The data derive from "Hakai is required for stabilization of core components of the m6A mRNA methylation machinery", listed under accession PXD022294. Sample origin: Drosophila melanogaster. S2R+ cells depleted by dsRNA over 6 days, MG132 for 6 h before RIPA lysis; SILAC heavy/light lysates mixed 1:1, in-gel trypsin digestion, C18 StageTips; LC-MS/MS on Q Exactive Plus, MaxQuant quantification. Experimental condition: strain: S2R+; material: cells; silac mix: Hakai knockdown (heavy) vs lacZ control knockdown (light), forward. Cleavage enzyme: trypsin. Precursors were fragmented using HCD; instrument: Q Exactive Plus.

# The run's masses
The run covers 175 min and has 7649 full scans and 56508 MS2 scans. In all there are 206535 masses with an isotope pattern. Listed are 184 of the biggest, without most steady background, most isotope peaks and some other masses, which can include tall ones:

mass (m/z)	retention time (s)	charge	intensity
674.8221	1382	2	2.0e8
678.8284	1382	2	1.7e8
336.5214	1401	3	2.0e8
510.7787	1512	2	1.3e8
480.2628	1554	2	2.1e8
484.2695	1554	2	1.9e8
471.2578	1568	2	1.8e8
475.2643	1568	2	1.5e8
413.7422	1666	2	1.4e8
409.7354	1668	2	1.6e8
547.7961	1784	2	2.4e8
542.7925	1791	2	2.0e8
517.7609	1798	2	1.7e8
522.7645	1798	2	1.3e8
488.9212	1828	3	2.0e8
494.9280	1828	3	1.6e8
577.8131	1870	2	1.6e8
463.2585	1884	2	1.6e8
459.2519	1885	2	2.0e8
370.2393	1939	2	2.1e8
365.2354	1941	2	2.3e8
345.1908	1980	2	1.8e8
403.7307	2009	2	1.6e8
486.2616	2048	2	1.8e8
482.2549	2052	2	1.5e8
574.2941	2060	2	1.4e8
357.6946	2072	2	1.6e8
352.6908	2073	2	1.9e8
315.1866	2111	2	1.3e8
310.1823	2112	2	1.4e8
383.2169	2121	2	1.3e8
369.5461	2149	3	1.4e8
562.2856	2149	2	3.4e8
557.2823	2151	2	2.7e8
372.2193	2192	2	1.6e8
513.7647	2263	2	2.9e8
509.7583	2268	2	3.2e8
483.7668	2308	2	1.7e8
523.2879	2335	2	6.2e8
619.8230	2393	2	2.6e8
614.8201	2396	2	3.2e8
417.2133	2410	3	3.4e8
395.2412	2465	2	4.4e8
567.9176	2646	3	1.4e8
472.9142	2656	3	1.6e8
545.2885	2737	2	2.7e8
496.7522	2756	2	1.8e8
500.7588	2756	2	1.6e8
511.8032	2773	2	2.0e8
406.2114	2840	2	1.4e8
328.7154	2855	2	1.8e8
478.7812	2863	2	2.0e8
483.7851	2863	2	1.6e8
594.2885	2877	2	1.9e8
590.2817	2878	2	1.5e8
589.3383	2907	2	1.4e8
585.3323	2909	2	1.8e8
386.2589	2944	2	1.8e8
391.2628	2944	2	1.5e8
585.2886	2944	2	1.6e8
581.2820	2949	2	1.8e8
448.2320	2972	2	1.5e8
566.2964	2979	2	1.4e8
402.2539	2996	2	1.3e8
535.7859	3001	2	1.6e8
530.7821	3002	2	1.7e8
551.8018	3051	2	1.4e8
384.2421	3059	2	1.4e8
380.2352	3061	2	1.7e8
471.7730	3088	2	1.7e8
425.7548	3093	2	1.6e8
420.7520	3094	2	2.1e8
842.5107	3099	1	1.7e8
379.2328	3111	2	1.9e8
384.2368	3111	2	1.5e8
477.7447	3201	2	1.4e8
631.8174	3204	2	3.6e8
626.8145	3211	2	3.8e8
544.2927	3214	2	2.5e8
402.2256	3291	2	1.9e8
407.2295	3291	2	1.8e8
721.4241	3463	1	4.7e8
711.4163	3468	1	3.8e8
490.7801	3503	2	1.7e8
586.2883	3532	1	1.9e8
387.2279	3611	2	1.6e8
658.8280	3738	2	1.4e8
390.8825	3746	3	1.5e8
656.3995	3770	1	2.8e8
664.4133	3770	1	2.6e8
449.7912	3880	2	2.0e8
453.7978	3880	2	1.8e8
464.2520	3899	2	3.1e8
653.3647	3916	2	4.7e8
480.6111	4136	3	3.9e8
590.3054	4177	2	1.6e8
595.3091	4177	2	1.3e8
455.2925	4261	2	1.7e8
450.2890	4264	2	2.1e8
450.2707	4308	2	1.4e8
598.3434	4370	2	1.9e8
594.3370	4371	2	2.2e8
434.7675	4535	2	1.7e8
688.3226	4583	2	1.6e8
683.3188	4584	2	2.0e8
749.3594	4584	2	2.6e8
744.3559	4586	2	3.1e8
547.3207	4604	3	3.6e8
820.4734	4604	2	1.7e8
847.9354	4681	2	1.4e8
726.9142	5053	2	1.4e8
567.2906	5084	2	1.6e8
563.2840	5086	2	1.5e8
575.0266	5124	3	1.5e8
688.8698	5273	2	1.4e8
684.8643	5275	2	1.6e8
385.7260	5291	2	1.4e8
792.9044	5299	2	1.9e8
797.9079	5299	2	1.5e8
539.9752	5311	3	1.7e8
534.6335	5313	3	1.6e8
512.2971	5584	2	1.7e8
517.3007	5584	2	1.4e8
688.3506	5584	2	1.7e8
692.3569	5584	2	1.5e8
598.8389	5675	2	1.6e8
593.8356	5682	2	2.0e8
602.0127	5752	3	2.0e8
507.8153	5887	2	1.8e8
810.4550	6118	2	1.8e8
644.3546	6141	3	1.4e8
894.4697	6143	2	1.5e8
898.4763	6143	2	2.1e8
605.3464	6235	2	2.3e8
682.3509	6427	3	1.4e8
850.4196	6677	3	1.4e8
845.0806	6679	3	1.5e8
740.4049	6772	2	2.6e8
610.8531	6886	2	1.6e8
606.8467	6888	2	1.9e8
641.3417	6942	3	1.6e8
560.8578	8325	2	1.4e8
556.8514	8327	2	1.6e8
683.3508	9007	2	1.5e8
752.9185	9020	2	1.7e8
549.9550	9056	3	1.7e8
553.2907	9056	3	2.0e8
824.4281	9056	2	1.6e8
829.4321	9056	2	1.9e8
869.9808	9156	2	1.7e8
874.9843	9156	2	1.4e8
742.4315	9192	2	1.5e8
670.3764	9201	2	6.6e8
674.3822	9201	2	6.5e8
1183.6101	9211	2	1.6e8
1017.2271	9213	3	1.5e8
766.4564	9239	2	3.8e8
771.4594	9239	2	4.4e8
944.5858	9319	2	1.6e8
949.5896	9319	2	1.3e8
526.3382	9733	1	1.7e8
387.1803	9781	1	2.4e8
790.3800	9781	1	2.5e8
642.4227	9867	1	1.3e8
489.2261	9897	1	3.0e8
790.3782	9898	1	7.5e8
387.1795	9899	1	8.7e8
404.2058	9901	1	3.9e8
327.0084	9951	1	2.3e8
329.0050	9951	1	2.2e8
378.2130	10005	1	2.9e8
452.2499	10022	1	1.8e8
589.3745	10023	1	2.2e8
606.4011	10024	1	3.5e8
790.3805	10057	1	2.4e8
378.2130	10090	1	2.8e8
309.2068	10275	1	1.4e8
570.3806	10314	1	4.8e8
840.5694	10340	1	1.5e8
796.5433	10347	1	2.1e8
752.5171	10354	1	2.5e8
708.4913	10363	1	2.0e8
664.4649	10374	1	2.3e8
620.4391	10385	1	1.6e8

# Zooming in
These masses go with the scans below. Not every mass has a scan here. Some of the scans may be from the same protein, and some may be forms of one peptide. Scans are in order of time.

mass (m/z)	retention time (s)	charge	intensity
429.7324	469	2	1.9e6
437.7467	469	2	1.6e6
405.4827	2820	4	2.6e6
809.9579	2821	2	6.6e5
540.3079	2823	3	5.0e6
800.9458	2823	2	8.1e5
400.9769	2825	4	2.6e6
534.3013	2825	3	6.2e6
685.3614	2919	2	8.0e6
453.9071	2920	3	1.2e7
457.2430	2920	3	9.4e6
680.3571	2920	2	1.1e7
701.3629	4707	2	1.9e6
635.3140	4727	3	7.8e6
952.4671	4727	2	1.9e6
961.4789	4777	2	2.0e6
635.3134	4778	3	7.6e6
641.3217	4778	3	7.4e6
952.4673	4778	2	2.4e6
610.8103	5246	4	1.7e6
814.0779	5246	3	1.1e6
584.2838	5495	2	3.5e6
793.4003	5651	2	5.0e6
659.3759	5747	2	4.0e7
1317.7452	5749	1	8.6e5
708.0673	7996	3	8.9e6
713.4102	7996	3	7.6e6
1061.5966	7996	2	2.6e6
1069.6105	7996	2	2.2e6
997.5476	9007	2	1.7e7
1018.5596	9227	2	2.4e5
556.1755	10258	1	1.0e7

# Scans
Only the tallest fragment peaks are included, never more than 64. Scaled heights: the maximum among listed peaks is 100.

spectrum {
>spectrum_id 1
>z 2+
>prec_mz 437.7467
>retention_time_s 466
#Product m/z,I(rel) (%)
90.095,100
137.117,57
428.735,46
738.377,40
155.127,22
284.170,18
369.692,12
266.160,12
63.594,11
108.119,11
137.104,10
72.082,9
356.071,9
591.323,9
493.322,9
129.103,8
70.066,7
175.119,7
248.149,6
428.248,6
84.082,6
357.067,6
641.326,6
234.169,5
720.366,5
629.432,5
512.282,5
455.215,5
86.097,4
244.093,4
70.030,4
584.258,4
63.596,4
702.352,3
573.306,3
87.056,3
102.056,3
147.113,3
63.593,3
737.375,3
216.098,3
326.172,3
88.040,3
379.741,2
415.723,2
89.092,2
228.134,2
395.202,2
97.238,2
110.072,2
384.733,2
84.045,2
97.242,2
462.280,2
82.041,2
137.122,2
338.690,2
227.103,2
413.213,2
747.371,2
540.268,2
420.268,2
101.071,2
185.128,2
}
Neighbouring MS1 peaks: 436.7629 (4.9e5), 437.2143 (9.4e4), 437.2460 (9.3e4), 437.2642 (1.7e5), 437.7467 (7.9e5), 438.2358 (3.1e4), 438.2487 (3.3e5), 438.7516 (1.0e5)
Fragment annotation:
70.07 → immonium P
72.08 → immonium V
84.05 → immonium E-H2O
102.06 → immonium E
137.12 → y1-H2O
155.13 → y1
234.17 → b2
266.16 → y2-H2O
284.17 → y2
326.17 → int PEV
369.69 → y6²⁺
395.20 → y3-H2O
413.21 → y3
455.22 → int PEVE
462.28 → b4
512.28 → y4
584.26 → int PEVEE
591.32 → b5
641.33 → y5
702.35 → b6-H2O
720.37 → b6
738.38 → y6
Call: K(+8)PEVEEK(+8)
Conf.: 0.99
Source protein: alpha-glucosidase (CD98hc, A0A0B4KGE4)

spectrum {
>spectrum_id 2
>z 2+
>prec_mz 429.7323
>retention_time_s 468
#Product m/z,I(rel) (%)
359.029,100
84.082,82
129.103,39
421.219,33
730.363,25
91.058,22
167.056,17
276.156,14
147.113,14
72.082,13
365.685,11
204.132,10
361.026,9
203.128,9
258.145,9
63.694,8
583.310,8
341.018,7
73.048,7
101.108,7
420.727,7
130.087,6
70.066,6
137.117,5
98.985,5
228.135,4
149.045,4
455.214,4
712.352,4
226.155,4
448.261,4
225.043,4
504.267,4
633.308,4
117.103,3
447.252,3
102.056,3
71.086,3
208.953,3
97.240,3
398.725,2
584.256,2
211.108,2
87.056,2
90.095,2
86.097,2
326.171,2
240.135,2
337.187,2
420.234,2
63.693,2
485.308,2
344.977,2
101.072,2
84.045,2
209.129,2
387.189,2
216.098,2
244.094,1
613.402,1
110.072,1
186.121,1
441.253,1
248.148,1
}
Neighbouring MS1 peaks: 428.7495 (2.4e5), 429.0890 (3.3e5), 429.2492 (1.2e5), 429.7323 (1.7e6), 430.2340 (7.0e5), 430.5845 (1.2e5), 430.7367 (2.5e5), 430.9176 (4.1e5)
Fragment annotation:
70.07 → immonium P
72.08 → immonium V
84.05 → immonium E-H2O
84.08 → immonium K-NH3
101.11 → a1
102.06 → immonium E
129.10 → y1-H2O
130.09 → y1-NH3
147.11 → y1
209.13 → b2-NH3
226.16 → b2
258.15 → y2-H2O
276.16 → y2
326.17 → int PEV
337.19 → b3-H2O
365.69 → y6²⁺
387.19 → y3-H2O
420.73 → precursor-H2O²⁺
421.22 → precursor-NH3²⁺
455.21 → int PEVE
504.27 → y4
583.31 → b5
584.26 → int PEVEE
633.31 → y5
712.35 → b6
730.36 → y6
Call: KPEVEEK
Conf.: 0.99
Source protein: alpha-glucosidase (CD98hc, A0A0B4KGE4)

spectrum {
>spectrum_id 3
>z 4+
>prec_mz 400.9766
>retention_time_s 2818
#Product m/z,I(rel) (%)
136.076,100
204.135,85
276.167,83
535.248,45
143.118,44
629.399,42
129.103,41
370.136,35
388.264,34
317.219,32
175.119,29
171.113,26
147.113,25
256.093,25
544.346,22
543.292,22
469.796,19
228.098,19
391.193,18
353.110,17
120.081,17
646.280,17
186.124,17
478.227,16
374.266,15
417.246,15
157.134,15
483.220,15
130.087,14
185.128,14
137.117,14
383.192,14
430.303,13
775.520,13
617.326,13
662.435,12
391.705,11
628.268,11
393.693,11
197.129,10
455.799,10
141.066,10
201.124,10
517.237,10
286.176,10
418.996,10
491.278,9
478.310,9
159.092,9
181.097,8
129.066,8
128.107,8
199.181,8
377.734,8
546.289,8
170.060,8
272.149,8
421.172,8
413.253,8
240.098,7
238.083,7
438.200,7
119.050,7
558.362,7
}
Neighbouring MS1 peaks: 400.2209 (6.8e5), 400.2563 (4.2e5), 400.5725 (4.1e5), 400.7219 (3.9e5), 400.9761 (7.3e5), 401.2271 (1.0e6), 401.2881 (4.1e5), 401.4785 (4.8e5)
Fragment annotation:
136.08 → immonium Y
175.12 → y1
276.17 → y2
388.26 → b7²⁺
391.19 → y3
469.80 → b8²⁺
478.23 → y4
517.24 → y5-H2O
535.25 → y5
646.28 → y6-NH3
662.44 → b6
775.52 → b7
Call: IKHLVALYQGSDTR
Conf.: 0.99
Source protein: alpha-glucosidase (CD98hc, A0A0B4KGE4)

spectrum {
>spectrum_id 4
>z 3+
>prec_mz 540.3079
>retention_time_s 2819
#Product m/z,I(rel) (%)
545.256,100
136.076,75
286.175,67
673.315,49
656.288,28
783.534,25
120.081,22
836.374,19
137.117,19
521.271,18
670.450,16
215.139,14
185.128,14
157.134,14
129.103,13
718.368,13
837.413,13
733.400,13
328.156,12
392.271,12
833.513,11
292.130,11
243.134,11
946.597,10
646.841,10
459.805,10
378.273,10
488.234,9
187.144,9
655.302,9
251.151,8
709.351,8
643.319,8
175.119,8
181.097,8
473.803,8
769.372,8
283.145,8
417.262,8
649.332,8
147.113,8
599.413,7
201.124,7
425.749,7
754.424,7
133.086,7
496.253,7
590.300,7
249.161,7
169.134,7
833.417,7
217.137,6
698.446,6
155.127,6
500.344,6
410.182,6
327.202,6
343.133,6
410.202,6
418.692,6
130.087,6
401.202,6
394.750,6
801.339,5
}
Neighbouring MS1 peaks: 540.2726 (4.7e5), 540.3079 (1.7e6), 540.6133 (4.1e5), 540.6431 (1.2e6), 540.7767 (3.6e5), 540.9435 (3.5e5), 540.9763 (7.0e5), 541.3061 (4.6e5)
Fragment annotation:
136.08 → immonium Y
185.13 → y1
251.15 → int HL
286.18 → y2
292.13 → int YQ
328.16 → y6-H2O²⁺
392.27 → b7²⁺
401.20 → y3
410.18 → y7-NH3²⁺
418.69 → y7²⁺
473.80 → b8²⁺
488.23 → y4
500.34 → b4
545.26 → y5
599.41 → b5
655.30 → y6-H2O
656.29 → y6-NH3
670.45 → b6
673.32 → y6
783.53 → b7
836.37 → y7
946.60 → b8
Call: IK(+8)HLVALYQGSDTR(+10)
Conf.: 0.99
Source protein: alpha-glucosidase (CD98hc, A0A0B4KGE4)

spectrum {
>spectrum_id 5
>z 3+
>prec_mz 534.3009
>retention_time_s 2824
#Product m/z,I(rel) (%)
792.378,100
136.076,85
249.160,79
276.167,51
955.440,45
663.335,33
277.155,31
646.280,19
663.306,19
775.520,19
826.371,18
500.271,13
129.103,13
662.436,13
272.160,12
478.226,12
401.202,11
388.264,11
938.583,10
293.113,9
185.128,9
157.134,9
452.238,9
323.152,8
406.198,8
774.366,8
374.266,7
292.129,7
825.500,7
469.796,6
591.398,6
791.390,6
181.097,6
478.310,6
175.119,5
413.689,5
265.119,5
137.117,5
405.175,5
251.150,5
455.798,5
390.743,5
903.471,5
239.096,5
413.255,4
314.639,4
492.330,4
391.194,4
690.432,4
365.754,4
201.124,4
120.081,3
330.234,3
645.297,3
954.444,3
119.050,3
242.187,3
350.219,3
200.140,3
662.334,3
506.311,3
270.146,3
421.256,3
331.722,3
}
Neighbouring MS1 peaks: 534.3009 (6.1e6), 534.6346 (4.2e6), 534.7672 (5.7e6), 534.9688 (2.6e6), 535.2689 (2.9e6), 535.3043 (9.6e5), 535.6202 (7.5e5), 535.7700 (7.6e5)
The same neutral mass as scan 3, at another charge and at about the same time. Recurring here: scan 3's b6, b7, b7²⁺, b8²⁺, y1, y2, y3 and y4.
Fragment annotation:
136.08 → immonium Y
175.12 → y1
242.19 → b2
276.17 → y2
323.15 → y6-H2O²⁺
331.72 → b6²⁺
350.22 → int HLV
388.26 → b7²⁺
391.19 → y3
405.18 → y7-NH3²⁺
413.69 → y7²⁺
421.26 → int HLVA
469.80 → b8²⁺
478.23 → y4
492.33 → b4
591.40 → b5
645.30 → y6-H2O
646.28 → y6-NH3
662.44 → b6
663.31 → y6
775.52 → b7
826.37 → y7
938.58 → b8
Call: IKHLVALYQGSDTR
Conf.: 0.99
Source protein: alpha-glucosidase (CD98hc, A0A0B4KGE4)

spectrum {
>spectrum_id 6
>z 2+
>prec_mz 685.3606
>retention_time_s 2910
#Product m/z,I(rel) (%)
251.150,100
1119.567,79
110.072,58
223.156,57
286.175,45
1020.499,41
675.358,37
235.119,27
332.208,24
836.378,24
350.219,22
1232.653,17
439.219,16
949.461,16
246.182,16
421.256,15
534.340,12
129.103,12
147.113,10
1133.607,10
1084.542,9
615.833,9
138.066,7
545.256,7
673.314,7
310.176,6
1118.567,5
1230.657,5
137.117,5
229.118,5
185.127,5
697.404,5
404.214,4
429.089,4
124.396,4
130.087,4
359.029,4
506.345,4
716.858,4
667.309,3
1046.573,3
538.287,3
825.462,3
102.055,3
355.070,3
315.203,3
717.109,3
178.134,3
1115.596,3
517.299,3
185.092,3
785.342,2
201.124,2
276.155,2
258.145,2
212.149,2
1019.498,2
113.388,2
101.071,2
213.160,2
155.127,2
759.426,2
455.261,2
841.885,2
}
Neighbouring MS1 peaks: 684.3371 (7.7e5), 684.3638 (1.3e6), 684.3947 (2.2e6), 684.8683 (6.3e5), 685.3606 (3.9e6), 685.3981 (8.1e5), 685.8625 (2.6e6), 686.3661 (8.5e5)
Against scan 4, the neutral mass is about 249.20 Da lighter. Shared peaks include scan 4's y1, y2, y5, y6 and y7. Moved by the same mass: scan 4's b4 to 251.15 (b2 here), b5 to 350.22 (b3 here), b6 to 421.26 (b4 here), b7 to 534.34 (b5 here), b8 to 697.40 (b6 here).
Fragment annotation:
101.07 → immonium Q
110.07 → immonium H
185.13 → y1
213.16 → int LV
223.16 → a2
251.15 → b2
286.18 → y2
332.21 → b3-H2O
350.22 → b3
421.26 → b4
506.35 → a5
534.34 → b5
545.26 → y5
673.31 → y6
697.40 → b6
825.46 → b7
836.38 → y7
949.46 → y8
1020.50 → y9
1084.54 → b10
1119.57 → y10
1232.65 → y11
Call: HLVALYQGSDTR(+10)
Conf.: 0.99
Source protein: alpha-glucosidase (CD98hc, A0A0B4KGE4)

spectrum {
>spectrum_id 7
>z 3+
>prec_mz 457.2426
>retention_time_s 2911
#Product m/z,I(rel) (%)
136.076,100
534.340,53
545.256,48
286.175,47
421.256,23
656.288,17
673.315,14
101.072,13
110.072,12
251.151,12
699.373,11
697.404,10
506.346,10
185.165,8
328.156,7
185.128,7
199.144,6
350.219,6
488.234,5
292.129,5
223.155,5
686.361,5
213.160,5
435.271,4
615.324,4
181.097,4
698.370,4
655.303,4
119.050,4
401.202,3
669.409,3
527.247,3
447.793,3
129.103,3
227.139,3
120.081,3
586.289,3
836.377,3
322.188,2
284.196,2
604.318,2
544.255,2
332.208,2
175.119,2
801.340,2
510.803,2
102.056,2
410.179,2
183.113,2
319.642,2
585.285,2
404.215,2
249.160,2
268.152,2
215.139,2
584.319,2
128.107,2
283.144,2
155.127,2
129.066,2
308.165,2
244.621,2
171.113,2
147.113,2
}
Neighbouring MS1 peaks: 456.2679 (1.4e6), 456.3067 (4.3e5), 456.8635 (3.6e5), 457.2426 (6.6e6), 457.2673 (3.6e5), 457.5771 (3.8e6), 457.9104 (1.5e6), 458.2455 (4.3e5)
The same neutral mass as scan 6, in a different charge state and at about the same time. Recurring here: that scan's b4, b5, b6, y1, y2, y5, y6 and y7.
Fragment annotation:
101.07 → immonium Q
110.07 → immonium H
136.08 → immonium Y
171.11 → int VA
185.13 → y1
185.17 → int LV-CO
213.16 → int LV
223.16 → a2
244.62 → y4²⁺
251.15 → b2
284.20 → int LVA
286.18 → y2
292.13 → int YQ
328.16 → y6-H2O²⁺
332.21 → b3-H2O
350.22 → b3
401.20 → y3
410.18 → y7-NH3²⁺
421.26 → b4
488.23 → y4
506.35 → a5
527.25 → y5-H2O
534.34 → b5
545.26 → y5
655.30 → y6-H2O
656.29 → y6-NH3
669.41 → a6
673.32 → y6
697.40 → b6
836.38 → y7
Call: HLVALYQGSDTR(+10)
Conf.: 0.99
Source protein: alpha-glucosidase (CD98hc, A0A0B4KGE4)

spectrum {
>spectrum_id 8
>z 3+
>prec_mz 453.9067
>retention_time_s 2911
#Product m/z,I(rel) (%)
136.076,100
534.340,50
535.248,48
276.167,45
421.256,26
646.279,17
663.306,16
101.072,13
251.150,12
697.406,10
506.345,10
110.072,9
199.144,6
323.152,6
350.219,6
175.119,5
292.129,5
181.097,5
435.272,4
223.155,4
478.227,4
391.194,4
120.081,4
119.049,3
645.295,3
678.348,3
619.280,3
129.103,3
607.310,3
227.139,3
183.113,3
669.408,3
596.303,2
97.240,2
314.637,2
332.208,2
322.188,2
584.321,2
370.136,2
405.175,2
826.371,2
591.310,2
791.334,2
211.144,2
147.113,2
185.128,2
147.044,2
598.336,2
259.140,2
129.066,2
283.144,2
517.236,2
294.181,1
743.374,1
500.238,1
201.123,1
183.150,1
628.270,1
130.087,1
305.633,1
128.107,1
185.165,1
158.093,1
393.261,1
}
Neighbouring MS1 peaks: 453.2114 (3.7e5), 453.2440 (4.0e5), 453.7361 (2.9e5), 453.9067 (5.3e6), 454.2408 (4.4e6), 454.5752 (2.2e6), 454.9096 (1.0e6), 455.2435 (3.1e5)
Relative to scan 7, this peptide measures about 10.01 Da lighter. The peaks in common include that scan's b2, b3, b4, b5 and b6. Moved by the same mass: that scan's y1 to 175.12, y2 to 276.17, y3 to 391.19, y4 to 478.23, y5 to 535.25.
Fragment annotation:
101.07 → immonium Q
110.07 → immonium H
136.08 → immonium Y
158.09 → y1-NH3
175.12 → y1
185.13 → int AL
223.16 → a2
251.15 → b2
259.14 → y2-NH3
276.17 → y2
292.13 → int YQ
323.15 → y6-H2O²⁺
332.21 → b3-H2O
350.22 → b3
391.19 → y3
393.26 → a4
405.18 → y7-NH3²⁺
421.26 → b4
478.23 → y4
506.35 → a5
517.24 → y5-H2O
534.34 → b5
535.25 → y5
645.30 → y6-H2O
646.28 → y6-NH3
663.31 → y6
669.41 → a6
697.41 → b6
826.37 → y7
Call: HLVALYQGSDTR
Conf.: 0.99
Source protein: alpha-glucosidase (CD98hc, A0A0B4KGE4)

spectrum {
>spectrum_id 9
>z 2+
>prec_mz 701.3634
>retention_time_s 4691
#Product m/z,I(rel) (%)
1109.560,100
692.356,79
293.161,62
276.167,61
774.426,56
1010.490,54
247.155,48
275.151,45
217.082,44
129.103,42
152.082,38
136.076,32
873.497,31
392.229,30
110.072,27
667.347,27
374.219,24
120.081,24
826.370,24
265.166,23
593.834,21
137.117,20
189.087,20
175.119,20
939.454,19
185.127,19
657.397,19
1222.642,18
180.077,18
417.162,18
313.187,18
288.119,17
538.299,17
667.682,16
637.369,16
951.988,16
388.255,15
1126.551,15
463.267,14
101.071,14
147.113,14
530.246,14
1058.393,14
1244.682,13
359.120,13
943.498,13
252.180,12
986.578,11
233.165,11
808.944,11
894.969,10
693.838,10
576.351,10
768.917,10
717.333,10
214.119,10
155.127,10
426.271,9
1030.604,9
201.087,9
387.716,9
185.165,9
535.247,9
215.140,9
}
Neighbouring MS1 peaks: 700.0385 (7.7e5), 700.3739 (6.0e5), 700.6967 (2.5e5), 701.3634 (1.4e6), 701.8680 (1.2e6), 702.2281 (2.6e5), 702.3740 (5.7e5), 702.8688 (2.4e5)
Against scan 8, this peptide measures about 42.01 Da heavier. The peaks in common include that scan's y1, y2, y5 and y7. Moved by the same mass: scan 8's b2 to 293.16, b3 to 392.23, b4 to 463.27, b5 to 576.35.
Fragment annotation:
101.07 → immonium Q
110.07 → immonium H
136.08 → immonium Y
152.08 → a1
175.12 → y1
180.08 → b1
185.13 → int AL
189.09 → int DT-CO
217.08 → int DT
265.17 → a2
275.15 → b2-H2O
276.17 → y2
293.16 → b2
374.22 → b3-H2O
392.23 → b3
463.27 → b4
535.25 → y5
576.35 → b5
692.36 → precursor-H2O²⁺
826.37 → y7
939.45 → y8
1010.49 → y9
1109.56 → y10
1126.55 → b10
1222.64 → y11
Call: (ac)-HLVALYQGSDTR
Conf.: 0.70
Runners-up: something unlisted 0.30
Source protein: alpha-glucosidase (CD98hc, A0A0B4KGE4), if the peptide is right

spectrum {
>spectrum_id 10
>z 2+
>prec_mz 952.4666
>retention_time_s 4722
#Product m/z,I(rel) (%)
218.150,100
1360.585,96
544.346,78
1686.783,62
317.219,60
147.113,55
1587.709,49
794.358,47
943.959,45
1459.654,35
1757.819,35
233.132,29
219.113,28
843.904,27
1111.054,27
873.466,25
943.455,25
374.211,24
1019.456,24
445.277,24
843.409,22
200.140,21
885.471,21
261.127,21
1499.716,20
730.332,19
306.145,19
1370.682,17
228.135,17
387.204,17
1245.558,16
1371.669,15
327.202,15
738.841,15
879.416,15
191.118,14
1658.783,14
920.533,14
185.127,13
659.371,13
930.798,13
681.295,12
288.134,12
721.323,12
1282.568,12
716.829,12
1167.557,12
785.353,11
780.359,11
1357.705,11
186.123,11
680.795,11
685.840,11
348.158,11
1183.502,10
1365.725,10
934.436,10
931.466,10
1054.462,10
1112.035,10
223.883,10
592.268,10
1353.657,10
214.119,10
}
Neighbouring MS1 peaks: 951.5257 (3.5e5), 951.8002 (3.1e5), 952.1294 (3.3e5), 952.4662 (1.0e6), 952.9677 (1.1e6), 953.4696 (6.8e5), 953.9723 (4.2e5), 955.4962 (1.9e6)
Fragment annotation:
147.11 → y1
191.12 → a2
200.14 → y2-H2O
218.15 → y2
219.11 → b2
228.14 → int VQ
288.13 → b3-H2O
306.15 → b3
317.22 → y3
327.20 → int VQV
387.20 → b4-H2O
445.28 → y4
544.35 → y5
659.37 → y6
680.80 → b11²⁺
681.30 → b11²⁺ 13C
685.84 → y11²⁺
721.32 → b12-H2O²⁺
730.33 → b12²⁺
785.35 → b13-H2O²⁺
794.36 → b13²⁺
843.41 → y14²⁺
843.90 → y14²⁺ 13C
879.42 → b15²⁺
885.47 → y8
943.46 → precursor-H2O²⁺
943.96 → precursor-NH3²⁺
1019.46 → b8
1245.56 → b10
1353.66 → y11-NH3
1360.59 → b11
1370.68 → y11
1459.65 → b12
1499.72 → y12
1587.71 → b13
1658.78 → a14
1686.78 → b14
1757.82 → b15
Call: FASVETC(nem)RPEDVQVAK
Conf.: 0.99
Source protein: alpha-glucosidase (CD98hc, A0A0B4KGE4)

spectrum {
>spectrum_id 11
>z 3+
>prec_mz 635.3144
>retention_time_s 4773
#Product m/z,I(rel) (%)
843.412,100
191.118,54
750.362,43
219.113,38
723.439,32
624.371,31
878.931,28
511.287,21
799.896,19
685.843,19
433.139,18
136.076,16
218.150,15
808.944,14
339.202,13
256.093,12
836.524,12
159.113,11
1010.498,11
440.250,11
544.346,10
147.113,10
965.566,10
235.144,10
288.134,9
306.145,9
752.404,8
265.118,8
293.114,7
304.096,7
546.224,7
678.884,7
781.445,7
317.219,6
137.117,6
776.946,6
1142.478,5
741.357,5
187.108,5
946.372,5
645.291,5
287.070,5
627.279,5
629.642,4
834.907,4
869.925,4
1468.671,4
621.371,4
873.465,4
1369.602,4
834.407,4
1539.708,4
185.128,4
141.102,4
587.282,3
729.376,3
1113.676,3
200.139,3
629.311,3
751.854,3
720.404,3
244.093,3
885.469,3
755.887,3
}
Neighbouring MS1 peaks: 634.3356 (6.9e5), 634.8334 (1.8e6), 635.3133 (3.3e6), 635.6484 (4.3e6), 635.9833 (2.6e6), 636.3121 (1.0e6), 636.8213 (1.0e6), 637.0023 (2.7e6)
The same neutral mass as scan 10, at another charge. The peaks in common include scan 10's b3, y1, y2, y3, y5, y8, y11²⁺ and y14²⁺.
Fragment annotation:
147.11 → y1
159.11 → y3²⁺
187.11 → int SV
191.12 → a2
200.14 → y2-H2O
218.15 → y2
219.11 → b2
288.13 → b3-H2O
306.15 → b3
317.22 → y3
544.35 → y5
629.31 → precursor-H2O³⁺
629.64 → precursor-NH3³⁺
685.84 → y11²⁺
741.36 → y12-H2O²⁺
750.36 → y12²⁺
799.90 → y13²⁺
834.41 → y14-H2O²⁺
834.91 → y14-NH3²⁺
843.41 → y14²⁺
869.93 → y15-H2O²⁺
878.93 → y15²⁺
885.47 → y8
Call: FASVETC(nem)RPEDVQVAK
Conf.: 0.99
Source protein: alpha-glucosidase (CD98hc, A0A0B4KGE4)

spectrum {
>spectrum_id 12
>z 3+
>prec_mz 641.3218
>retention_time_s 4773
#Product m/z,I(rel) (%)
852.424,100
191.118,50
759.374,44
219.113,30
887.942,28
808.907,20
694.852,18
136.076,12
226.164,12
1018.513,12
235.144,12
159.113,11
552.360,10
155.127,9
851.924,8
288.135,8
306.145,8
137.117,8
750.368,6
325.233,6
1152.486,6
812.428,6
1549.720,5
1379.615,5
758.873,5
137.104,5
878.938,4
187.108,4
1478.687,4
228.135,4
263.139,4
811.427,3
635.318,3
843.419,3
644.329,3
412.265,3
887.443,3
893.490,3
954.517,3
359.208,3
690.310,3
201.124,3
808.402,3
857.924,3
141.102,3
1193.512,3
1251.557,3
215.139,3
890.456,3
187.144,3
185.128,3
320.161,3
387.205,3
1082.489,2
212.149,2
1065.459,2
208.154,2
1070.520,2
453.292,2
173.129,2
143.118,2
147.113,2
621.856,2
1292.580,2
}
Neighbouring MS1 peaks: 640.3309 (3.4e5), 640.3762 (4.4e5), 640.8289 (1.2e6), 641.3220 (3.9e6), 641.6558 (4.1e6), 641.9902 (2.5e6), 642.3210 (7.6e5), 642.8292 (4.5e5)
Against scan 11, the neutral mass is about 18.02 Da heavier. Shared peaks include scan 11's b2 and b3. Moved by the same mass, divided by the ion's charge: that scan's y11²⁺ to 694.85, y12²⁺ to 759.37, y13²⁺ to 808.91, y14²⁺ to 852.42, y15²⁺ to 887.94.
Fragment annotation:
137.12 → y1-H2O
155.13 → y1
159.11 → int SV-CO
187.11 → int SV
191.12 → a2
208.15 → y2-H2O
219.11 → b2
226.16 → y2
228.14 → int VQ
288.14 → b3-H2O
306.15 → b3
325.23 → y3
387.21 → b4-H2O
453.29 → y4
552.36 → y5
635.32 → precursor-H2O³⁺
644.33 → y10²⁺
694.85 → y11²⁺
750.37 → y12-H2O²⁺
759.37 → y12²⁺
808.91 → y13²⁺
843.42 → y14-H2O²⁺
852.42 → y14²⁺
878.94 → y15-H2O²⁺
887.94 → y15²⁺
893.49 → y8
Call: FASVETC(nem)R(+10)PEDVQVAK(+8)
Conf.: 0.99
Source protein: alpha-glucosidase (CD98hc, A0A0B4KGE4)

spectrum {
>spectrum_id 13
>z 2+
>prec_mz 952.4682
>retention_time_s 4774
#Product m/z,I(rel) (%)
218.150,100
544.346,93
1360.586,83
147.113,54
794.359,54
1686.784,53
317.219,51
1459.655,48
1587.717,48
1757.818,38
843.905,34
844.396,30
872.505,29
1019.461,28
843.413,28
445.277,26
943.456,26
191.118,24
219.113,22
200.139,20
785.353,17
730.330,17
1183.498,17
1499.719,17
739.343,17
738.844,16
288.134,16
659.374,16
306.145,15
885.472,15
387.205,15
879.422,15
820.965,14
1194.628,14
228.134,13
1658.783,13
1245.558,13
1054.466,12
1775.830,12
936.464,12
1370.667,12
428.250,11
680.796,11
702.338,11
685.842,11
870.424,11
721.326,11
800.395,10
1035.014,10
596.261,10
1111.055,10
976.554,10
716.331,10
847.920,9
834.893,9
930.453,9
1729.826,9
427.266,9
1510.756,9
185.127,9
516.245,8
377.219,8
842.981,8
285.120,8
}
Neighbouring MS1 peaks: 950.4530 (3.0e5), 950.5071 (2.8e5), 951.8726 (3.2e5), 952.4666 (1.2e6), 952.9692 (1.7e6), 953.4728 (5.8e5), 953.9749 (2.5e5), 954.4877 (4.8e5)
Same neutral mass as scan 11, in a different charge state and at about the same time. The peaks in common include scan 11's b3, y1, y2, y3, y5, y8, y11²⁺ and y14²⁺.
Fragment annotation:
147.11 → y1
191.12 → a2
200.14 → y2-H2O
218.15 → y2
219.11 → b2
228.13 → int VQ
288.13 → b3-H2O
306.15 → b3
317.22 → y3
387.21 → b4-H2O
427.27 → y4-H2O
428.25 → y4-NH3
445.28 → y4
516.25 → b5-H2O
544.35 → y5
659.37 → y6
680.80 → b11²⁺
685.84 → y11²⁺
721.33 → b12-H2O²⁺
730.33 → b12²⁺
785.35 → b13-H2O²⁺
794.36 → b13²⁺
834.89 → b14-H2O²⁺
843.41 → y14²⁺
870.42 → y15-NH3²⁺
885.47 → y8
943.46 → precursor-H2O²⁺
1019.46 → b8
1245.56 → b10
1360.59 → b11
1370.67 → y11
1459.66 → b12
1499.72 → y12
1587.72 → b13
1658.78 → a14
1686.78 → b14
1729.83 → a15
1757.82 → b15
Call: FASVETC(nem)RPEDVQVAK
Conf.: 0.99
Source protein: alpha-glucosidase (CD98hc, A0A0B4KGE4)

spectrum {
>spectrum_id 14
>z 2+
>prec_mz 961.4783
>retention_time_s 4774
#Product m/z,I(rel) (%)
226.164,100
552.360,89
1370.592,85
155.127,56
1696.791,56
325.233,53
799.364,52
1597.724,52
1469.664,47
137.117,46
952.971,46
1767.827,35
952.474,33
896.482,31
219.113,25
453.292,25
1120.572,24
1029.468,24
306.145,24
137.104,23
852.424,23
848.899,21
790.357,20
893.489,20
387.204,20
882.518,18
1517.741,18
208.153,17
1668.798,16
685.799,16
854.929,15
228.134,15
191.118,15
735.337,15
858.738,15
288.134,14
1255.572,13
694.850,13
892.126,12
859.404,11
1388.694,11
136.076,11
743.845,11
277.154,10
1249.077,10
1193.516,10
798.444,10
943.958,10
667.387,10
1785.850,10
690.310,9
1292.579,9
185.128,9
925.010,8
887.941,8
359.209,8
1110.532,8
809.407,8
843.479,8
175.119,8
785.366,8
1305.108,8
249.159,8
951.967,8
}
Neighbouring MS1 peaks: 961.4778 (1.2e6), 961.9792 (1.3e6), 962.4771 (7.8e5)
The same neutral mass as scan 12, in a different charge state and at about the same time. Recurring here: scan 12's y2, y3, y4, y5, y8, y11²⁺, y14²⁺ and y15²⁺.
Fragment annotation:
137.12 → y1-H2O
155.13 → y1
191.12 → a2
208.15 → y2-H2O
219.11 → b2
226.16 → y2
228.13 → int VQ
288.13 → b3-H2O
306.15 → b3
325.23 → y3
387.20 → b4-H2O
453.29 → y4
552.36 → y5
667.39 → y6
685.80 → b11²⁺
694.85 → y11²⁺
735.34 → b12²⁺
790.36 → b13-H2O²⁺
799.36 → b13²⁺
848.90 → b14²⁺
852.42 → y14²⁺
887.94 → y15²⁺
893.49 → y8
952.47 → precursor-H2O²⁺
952.97 → precursor-NH3²⁺
1029.47 → b8
1255.57 → b10
1370.59 → b11
1388.69 → y11
1469.66 → b12
1517.74 → y12
1597.72 → b13
1668.80 → a14
1696.79 → b14
1767.83 → b15
Call: FASVETC(nem)R(+10)PEDVQVAK(+8)
Conf.: 0.99
Source protein: alpha-glucosidase (CD98hc, A0A0B4KGE4)

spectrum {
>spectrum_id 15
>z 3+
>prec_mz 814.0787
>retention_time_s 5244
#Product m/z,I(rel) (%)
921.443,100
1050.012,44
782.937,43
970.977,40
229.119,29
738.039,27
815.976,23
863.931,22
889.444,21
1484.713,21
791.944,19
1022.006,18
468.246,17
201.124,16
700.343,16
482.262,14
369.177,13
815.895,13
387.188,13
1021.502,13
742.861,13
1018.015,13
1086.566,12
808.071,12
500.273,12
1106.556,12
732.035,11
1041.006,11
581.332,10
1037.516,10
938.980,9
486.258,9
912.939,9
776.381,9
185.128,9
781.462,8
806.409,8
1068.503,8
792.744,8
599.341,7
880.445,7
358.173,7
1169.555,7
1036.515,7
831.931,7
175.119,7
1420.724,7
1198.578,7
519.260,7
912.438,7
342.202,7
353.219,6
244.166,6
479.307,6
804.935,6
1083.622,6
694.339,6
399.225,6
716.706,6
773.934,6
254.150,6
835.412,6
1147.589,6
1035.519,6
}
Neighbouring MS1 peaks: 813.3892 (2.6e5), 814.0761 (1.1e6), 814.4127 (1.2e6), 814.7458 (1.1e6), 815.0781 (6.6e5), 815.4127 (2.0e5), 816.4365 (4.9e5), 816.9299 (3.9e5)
Fragment annotation:
201.12 → a2
229.12 → b2
342.20 → b3
358.17 → int N(deam)GGK
369.18 → int KEE-H2O
387.19 → int KEE
399.23 → b4
482.26 → b5-H2O
500.27 → b5
581.33 → b6-H2O
599.34 → b6
694.34 → y12²⁺
700.34 → y20³⁺
738.04 → y21³⁺
742.86 → y13²⁺
776.38 → y6-NH3
792.74 → precursor-CH4SO³⁺
808.07 → precursor-H2O³⁺
815.90 → b17-NH3²⁺
831.93 → y16-CH4SO²⁺
835.41 → y15²⁺
863.93 → y16²⁺
880.45 → y7
889.44 → y17-CH4SO²⁺
912.44 → y17-H2O²⁺
912.94 → y17-H2O²⁺ 13C
921.44 → y17²⁺
938.98 → y18-CH4SO²⁺
970.98 → y18²⁺
1018.02 → y20-CH4SO²⁺
1021.50 → y19²⁺
1022.01 → y19²⁺ 13C
1041.01 → y20-H2O²⁺
1050.01 → y20²⁺
1068.50 → y9
1106.56 → y21²⁺
1169.56 → y10
1420.72 → y13-CH4SO
1484.71 → y13
Call: IDIGTVN(deam)GGKPAFTGMSKEELM(ox)K
Conf.: 0.95
Source protein: alpha-glucosidase (CD98hc, A0A0B4KGE4)

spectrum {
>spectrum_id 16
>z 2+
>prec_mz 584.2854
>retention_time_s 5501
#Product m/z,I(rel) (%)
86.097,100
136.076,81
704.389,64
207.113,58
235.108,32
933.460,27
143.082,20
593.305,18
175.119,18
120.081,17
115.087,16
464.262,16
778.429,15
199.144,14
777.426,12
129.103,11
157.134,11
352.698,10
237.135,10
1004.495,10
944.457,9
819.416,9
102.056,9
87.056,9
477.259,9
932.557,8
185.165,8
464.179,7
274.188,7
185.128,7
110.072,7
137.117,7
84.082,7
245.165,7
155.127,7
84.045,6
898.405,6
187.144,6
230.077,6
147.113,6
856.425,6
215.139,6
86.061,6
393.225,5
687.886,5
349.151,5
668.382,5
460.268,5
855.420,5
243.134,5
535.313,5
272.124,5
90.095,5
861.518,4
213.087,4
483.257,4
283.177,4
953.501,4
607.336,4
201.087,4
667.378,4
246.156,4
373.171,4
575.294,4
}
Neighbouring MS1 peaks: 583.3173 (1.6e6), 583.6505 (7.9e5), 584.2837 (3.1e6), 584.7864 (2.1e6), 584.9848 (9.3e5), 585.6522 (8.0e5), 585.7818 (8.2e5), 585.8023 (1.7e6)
Fragment annotation:
87.06 → immonium N
120.08 → immonium F
136.08 → immonium Y
175.12 → y1
207.11 → a2
213.09 → int DP
230.08 → int ND
235.11 → b2
274.19 → y2
349.15 → b3
352.70 → y5²⁺
460.27 → y3
464.18 → b4
607.34 → y4
704.39 → y5
819.42 → y6
933.46 → y7
1004.50 → y8
Call: YANDPFWVR
Conf.: 0.99
Source protein: alpha-glucosidase (CD98hc, A0A0B4KGE4)

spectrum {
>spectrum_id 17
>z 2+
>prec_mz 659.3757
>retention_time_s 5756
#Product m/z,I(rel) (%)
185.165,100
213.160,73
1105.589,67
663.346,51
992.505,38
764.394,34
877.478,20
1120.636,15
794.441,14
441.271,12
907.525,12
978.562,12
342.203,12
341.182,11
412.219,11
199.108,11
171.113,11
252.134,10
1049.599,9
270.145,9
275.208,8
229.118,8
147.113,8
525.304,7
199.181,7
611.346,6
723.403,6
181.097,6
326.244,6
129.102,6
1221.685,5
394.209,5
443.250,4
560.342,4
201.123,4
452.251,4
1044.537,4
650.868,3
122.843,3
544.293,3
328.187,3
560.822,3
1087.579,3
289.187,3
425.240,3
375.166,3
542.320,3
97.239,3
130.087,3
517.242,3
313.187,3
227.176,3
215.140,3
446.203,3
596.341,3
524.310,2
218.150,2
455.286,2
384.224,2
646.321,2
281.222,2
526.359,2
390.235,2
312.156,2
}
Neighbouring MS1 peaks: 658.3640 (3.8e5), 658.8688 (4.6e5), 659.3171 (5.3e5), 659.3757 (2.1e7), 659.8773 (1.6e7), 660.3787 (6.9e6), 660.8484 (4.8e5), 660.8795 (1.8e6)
Fragment annotation:
129.10 → y1-H2O
130.09 → y1-NH3
147.11 → y1
171.11 → int TP-CO
181.10 → int TP-H2O
185.17 → a2
199.11 → int TP
199.18 → int IL-CO
201.12 → y2-NH3
213.16 → b2
215.14 → int LT
218.15 → y2
227.18 → int IL
229.12 → int LD
289.19 → y3
326.24 → b3
342.20 → int ILD
375.17 → int PNY
441.27 → b4
443.25 → int LDLT
446.20 → int PNYA
452.25 → y4
455.29 → int ILDL
517.24 → int PNYAA
544.29 → y10-H2O²⁺
646.32 → y6-NH3
650.87 → precursor-NH3²⁺
663.35 → y6
764.39 → y7
877.48 → y8
992.51 → y9
1087.58 → y10-H2O
1105.59 → y10
Call: VILDLTPNYAAK
Conf.: 0.99
Source protein: alpha-glucosidase (CD98hc, A0A0B4KGE4)

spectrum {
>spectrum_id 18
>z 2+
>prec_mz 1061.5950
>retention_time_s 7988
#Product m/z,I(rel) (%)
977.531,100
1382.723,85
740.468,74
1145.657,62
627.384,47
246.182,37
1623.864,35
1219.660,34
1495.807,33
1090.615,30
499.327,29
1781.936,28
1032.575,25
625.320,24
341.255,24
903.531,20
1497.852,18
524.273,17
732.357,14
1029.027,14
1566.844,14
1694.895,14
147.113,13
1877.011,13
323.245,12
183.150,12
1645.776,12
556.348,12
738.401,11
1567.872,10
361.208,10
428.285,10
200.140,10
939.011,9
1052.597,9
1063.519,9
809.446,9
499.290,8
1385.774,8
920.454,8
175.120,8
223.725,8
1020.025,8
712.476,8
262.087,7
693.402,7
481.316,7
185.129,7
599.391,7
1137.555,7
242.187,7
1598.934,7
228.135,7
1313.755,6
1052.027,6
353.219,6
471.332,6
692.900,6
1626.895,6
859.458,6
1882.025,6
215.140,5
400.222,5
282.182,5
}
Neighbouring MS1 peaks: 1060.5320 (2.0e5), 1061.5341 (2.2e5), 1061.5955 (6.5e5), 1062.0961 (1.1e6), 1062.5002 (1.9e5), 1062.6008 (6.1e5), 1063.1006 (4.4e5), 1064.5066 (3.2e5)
Fragment annotation:
147.11 → y1
185.13 → int AI
215.14 → int LT
242.19 → b2
246.18 → y2
282.18 → int LPA
323.25 → b3-H2O
341.26 → b3
353.22 → int LPAA
361.21 → y3
428.29 → b4
471.33 → a5
481.32 → b5-H2O
499.33 → b5
524.27 → y4
556.35 → b6
599.39 → a7
625.32 → y5
627.38 → b7
692.90 → b14²⁺
693.40 → b14²⁺ 13C
712.48 → a8
738.40 → y6
740.47 → b8
809.45 → y7
903.53 → b9
939.01 → b18²⁺
977.53 → y9
1032.58 → b10
1052.60 → precursor-H2O²⁺
1090.62 → y10
1145.66 → b11
1219.66 → y11
1313.76 → b13
1382.72 → y12
1495.81 → y13
1566.84 → y14
1623.86 → y15
1694.90 → y16
1781.94 → y17
1877.01 → b18
Call: KLVSAGAIYELPAALTYDVK
Conf.: 0.99
Source protein: alpha-glucosidase (CD98hc, A0A0B4KGE4)

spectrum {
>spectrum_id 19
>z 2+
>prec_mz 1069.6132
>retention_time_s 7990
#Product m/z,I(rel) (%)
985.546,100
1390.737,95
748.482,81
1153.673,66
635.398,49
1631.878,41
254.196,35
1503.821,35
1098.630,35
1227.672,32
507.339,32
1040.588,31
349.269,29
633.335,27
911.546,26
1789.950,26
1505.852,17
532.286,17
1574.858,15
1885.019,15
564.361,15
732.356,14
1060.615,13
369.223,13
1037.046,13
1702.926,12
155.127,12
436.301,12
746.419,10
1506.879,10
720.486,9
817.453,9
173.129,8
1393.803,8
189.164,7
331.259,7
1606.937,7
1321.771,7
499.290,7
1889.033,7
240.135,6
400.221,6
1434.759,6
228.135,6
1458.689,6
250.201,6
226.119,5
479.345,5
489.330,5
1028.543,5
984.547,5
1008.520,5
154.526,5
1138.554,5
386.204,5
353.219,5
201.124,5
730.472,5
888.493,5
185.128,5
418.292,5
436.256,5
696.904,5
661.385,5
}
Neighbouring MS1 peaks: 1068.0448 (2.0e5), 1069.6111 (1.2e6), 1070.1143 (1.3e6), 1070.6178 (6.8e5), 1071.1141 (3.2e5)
Fragment annotation:
155.13 → y1
185.13 → int AI
240.14 → int PAA
250.20 → b2
254.20 → y2
331.26 → b3-H2O
349.27 → b3
353.22 → int LPAA
369.22 → y3
418.29 → b4-H2O
436.30 → b4
479.35 → a5
489.33 → b5-H2O
507.34 → b5
532.29 → y4
564.36 → b6
633.34 → y5
635.40 → b7
661.39 → b13²⁺
696.90 → b14²⁺
720.49 → a8
730.47 → b8-H2O
746.42 → y6
748.48 → b8
817.45 → y7
888.49 → y8
911.55 → b9
985.55 → y9
1040.59 → b10
1098.63 → y10
1153.67 → b11
1227.67 → y11
1321.77 → b13
1390.74 → y12
1503.82 → y13
1574.86 → y14
1606.94 → b16
1631.88 → y15
1702.93 → y16
1789.95 → y17
1885.02 → b18
1889.03 → y18
Call: K(+8)LVSAGAIYELPAALTYDVK(+8)
Conf.: 0.99
Source protein: alpha-glucosidase (CD98hc, A0A0B4KGE4)

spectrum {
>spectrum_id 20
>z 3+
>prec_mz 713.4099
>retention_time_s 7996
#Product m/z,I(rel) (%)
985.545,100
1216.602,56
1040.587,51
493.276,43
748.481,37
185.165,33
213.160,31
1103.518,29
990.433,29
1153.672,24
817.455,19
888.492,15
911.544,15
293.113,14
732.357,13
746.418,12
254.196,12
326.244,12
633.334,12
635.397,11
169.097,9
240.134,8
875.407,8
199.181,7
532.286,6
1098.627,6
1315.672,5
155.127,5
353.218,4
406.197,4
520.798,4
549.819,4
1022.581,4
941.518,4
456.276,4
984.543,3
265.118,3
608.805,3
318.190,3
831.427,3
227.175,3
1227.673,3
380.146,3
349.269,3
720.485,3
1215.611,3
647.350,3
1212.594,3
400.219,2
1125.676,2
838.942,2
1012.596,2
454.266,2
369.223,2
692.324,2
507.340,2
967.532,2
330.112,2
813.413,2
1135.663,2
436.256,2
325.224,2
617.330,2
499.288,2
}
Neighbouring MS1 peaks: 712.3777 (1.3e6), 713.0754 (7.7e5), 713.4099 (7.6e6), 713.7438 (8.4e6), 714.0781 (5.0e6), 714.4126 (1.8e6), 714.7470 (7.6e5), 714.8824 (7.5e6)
Same neutral mass as scan 19, at another charge and at about the same time. Recurring here: scan 19's y4, y5, y6, y7, y8, y9, y10 and y11.
Fragment annotation:
155.13 → y1
169.10 → int PA
185.17 → int LV-CO
213.16 → int LV
240.13 → int PAA
254.20 → y2
265.12 → int TY
293.11 → int YE
349.27 → b3
353.22 → int LPAA
369.22 → y3
380.15 → int TYD
406.20 → int IYE
454.27 → int PAALT
456.28 → b9²⁺
493.28 → y9²⁺
507.34 → b5
520.80 → b10²⁺
532.29 → y4
549.82 → y10²⁺
617.33 → int PAALTY
633.33 → y5
635.40 → b7
720.49 → a8
746.42 → y6
748.48 → b8
817.46 → y7
888.49 → y8
911.54 → b9
967.53 → y9-H2O
985.55 → y9
1012.60 → a10
1022.58 → b10-H2O
1040.59 → b10
1098.63 → y10
1125.68 → a11
1135.66 → b11-H2O
1153.67 → b11
1227.67 → y11
Call: K(+8)LVSAGAIYELPAALTYDVK(+8)
Conf.: 0.99
Source protein: alpha-glucosidase (CD98hc, A0A0B4KGE4)

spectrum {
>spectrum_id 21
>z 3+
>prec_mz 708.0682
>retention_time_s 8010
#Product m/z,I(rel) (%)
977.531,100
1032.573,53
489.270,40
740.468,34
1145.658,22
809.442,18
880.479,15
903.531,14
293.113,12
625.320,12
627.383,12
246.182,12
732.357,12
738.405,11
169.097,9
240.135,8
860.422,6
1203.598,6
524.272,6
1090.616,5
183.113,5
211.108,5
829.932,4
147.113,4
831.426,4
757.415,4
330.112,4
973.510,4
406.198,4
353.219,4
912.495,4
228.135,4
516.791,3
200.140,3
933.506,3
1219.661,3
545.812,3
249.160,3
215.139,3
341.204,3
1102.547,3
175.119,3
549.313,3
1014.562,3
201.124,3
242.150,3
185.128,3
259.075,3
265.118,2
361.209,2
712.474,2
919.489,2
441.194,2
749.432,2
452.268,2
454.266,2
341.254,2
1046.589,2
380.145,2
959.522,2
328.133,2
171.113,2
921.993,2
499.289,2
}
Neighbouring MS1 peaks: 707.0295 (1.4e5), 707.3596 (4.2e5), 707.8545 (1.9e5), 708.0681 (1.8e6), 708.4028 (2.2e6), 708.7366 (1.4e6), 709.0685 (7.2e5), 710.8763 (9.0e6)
Same neutral mass as scan 18, at another charge and at about the same time. The peaks in common include scan 18's y3, y4, y5, y6, y7, y9, y10 and y11.
Fragment annotation:
147.11 → y1
169.10 → int PA
185.13 → int AI
215.14 → int LT
240.14 → int PAA
242.15 → int GAI
246.18 → y2
265.12 → int TY
293.11 → int YE
341.25 → b3
353.22 → int LPAA
361.21 → y3
380.15 → int TYD
406.20 → int IYE
452.27 → b9²⁺
454.27 → int PAALT
489.27 → y9²⁺
516.79 → b10²⁺
524.27 → y4
545.81 → y10²⁺
625.32 → y5
627.38 → b7
712.47 → a8
738.41 → y6
740.47 → b8
749.43 → b15²⁺
809.44 → y7
880.48 → y8
903.53 → b9
959.52 → y9-H2O
977.53 → y9
1014.56 → b10-H2O
1032.57 → b10
1090.62 → y10
1145.66 → b11
1219.66 → y11
Call: KLVSAGAIYELPAALTYDVK
Conf.: 0.99
Source protein: alpha-glucosidase (CD98hc, A0A0B4KGE4)

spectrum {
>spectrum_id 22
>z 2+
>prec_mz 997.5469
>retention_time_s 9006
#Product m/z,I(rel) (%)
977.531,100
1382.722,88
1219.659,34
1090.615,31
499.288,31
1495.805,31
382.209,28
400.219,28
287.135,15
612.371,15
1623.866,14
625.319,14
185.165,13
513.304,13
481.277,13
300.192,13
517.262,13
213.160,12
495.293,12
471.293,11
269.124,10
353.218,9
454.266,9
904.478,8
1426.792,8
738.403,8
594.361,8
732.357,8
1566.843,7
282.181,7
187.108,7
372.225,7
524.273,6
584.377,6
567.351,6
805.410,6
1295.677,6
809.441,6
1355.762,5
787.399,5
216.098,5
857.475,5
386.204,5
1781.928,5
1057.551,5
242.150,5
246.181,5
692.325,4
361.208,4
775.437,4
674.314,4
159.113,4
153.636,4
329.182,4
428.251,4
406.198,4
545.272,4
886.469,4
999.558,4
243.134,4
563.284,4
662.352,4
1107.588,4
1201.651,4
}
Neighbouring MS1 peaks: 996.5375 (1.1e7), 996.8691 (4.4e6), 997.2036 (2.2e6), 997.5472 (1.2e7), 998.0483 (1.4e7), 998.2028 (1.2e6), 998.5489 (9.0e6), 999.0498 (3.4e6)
Compared with scan 18, this peptide measures about 128.10 Da lighter. The peaks in common include that scan's y9, y10, y11, y12, y13, y14, y15 and y17. Shifted by that mass: scan 18's b3 to 213.16 (b2 here), b4 to 300.19 (b3 here), b6 to 428.25 (b5 here), b7 to 499.29 (b6 here), b8 to 612.37 (b7 here).
Fragment annotation:
159.11 → int VS-CO
185.17 → a2
187.11 → int VS
213.16 → b2
216.10 → int SAG
242.15 → int GAI
243.13 → int EL
246.18 → y2
282.18 → b3-H2O
287.14 → int SAGA
300.19 → b3
353.22 → b4-H2O
361.21 → y3
406.20 → int IYE
428.25 → b5
454.27 → int PAALT
471.29 → a6
481.28 → b6-H2O
499.29 → b6
524.27 → y4
584.38 → a7
594.36 → b7-H2O
612.37 → b7
625.32 → y5
738.40 → y6
775.44 → b8
809.44 → y7
886.47 → b9-H2O
904.48 → b9
977.53 → y9
999.56 → b10-H2O
1090.62 → y10
1201.65 → y11-H2O
1219.66 → y11
1382.72 → y12
1495.81 → y13
1566.84 → y14
1623.87 → y15
1781.93 → y17
Call: LVSAGAIYELPAALTYDVK
Conf.: 0.99
Source protein: alpha-glucosidase (CD98hc, A0A0B4KGE4)

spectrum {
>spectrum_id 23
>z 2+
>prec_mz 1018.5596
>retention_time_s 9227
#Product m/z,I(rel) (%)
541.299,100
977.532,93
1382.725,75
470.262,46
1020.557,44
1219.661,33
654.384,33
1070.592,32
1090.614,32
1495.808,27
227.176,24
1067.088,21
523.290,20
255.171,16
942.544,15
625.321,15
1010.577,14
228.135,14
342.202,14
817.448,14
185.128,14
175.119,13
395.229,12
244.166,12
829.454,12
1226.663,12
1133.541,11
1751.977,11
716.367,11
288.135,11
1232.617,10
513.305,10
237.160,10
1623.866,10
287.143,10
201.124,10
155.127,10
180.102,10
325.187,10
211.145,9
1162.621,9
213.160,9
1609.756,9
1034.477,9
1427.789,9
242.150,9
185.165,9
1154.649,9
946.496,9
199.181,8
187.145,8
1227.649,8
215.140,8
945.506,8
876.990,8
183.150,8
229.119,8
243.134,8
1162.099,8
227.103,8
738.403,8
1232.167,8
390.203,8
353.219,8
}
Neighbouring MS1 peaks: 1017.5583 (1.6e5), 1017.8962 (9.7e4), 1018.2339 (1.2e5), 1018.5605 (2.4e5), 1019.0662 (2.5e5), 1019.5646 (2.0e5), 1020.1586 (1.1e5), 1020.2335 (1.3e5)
Relative to scan 22, the neutral mass is about 42.03 Da heavier. The peaks in common include that scan's y5, y6, y9, y10, y11, y12, y13 and y15. Moved by the same mass: that scan's b7 to 654.38, b8 to 817.45, b9 to 946.50.
Fragment annotation:
183.15 → int LP-CO
185.13 → int AI
187.15 → int LT-CO
211.15 → int LP
215.14 → int LT
227.18 → a2
237.16 → b2-H2O
242.15 → int GAI
243.13 → int EL
255.17 → b2
342.20 → b3
353.22 → int LPAA
395.23 → b4-H2O
470.26 → b5
513.31 → a6
523.29 → b6-H2O
541.30 → b6
625.32 → y5
654.38 → b7
738.40 → y6
817.45 → b8
946.50 → b9
977.53 → y9
1090.61 → y10
1219.66 → y11
1382.73 → y12
1495.81 → y13
1623.87 → y15
Call: (ac)-LVSAGAIYELPAALTYDVK
Conf.: 0.90
Source protein: alpha-glucosidase (CD98hc, A0A0B4KGE4)

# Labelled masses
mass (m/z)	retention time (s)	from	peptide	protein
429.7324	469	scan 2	KPEVEEK	CD98hc
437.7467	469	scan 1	K(+8)PEVEEK(+8)	CD98hc
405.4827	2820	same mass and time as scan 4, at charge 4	IK(+8)HLVALYQGSDTR(+10)	CD98hc
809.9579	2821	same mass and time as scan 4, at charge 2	IK(+8)HLVALYQGSDTR(+10)	CD98hc
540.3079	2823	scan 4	IK(+8)HLVALYQGSDTR(+10)	CD98hc
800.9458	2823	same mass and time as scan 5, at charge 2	IKHLVALYQGSDTR	CD98hc
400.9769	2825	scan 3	IKHLVALYQGSDTR	CD98hc
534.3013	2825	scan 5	IKHLVALYQGSDTR	CD98hc
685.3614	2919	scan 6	HLVALYQGSDTR(+10)	CD98hc
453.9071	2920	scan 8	HLVALYQGSDTR	CD98hc
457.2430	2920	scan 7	HLVALYQGSDTR(+10)	CD98hc
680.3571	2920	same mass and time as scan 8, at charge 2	HLVALYQGSDTR	CD98hc
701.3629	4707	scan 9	(ac)-HLVALYQGSDTR (uncertain)	CD98hc, if the peptide is right
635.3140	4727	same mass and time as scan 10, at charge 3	FASVETC(nem)RPEDVQVAK	CD98hc
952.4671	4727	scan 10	FASVETC(nem)RPEDVQVAK	CD98hc
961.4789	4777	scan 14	FASVETC(nem)R(+10)PEDVQVAK(+8)	CD98hc
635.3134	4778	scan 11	FASVETC(nem)RPEDVQVAK	CD98hc
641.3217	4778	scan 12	FASVETC(nem)R(+10)PEDVQVAK(+8)	CD98hc
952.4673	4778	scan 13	FASVETC(nem)RPEDVQVAK	CD98hc
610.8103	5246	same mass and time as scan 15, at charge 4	IDIGTVN(deam)GGKPAFTGMSKEELM(ox)K	CD98hc
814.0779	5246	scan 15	IDIGTVN(deam)GGKPAFTGMSKEELM(ox)K	CD98hc
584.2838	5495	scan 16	YANDPFWVR	CD98hc
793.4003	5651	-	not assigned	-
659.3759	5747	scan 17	VILDLTPNYAAK	CD98hc
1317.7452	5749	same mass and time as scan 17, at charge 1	VILDLTPNYAAK	CD98hc
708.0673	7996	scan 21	KLVSAGAIYELPAALTYDVK	CD98hc
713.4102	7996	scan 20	K(+8)LVSAGAIYELPAALTYDVK(+8)	CD98hc
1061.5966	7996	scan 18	KLVSAGAIYELPAALTYDVK	CD98hc
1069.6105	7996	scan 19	K(+8)LVSAGAIYELPAALTYDVK(+8)	CD98hc
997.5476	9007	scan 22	LVSAGAIYELPAALTYDVK	CD98hc
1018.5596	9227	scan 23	(ac)-LVSAGAIYELPAALTYDVK	CD98hc
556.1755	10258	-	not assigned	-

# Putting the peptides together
- Scans 1, 2, 3, 4, 5, 6, 7, 8, 10, 11, 12, 13, 14, 15, 16, 17, 18, 19, 20, 21, 22 and 23: 9 peptides of alpha-glucosidase (CD98hc, A0A0B4KGE4). These scans cover residues 112-143 and 190-258 of its 629 residues. Scan 9 may belong here too.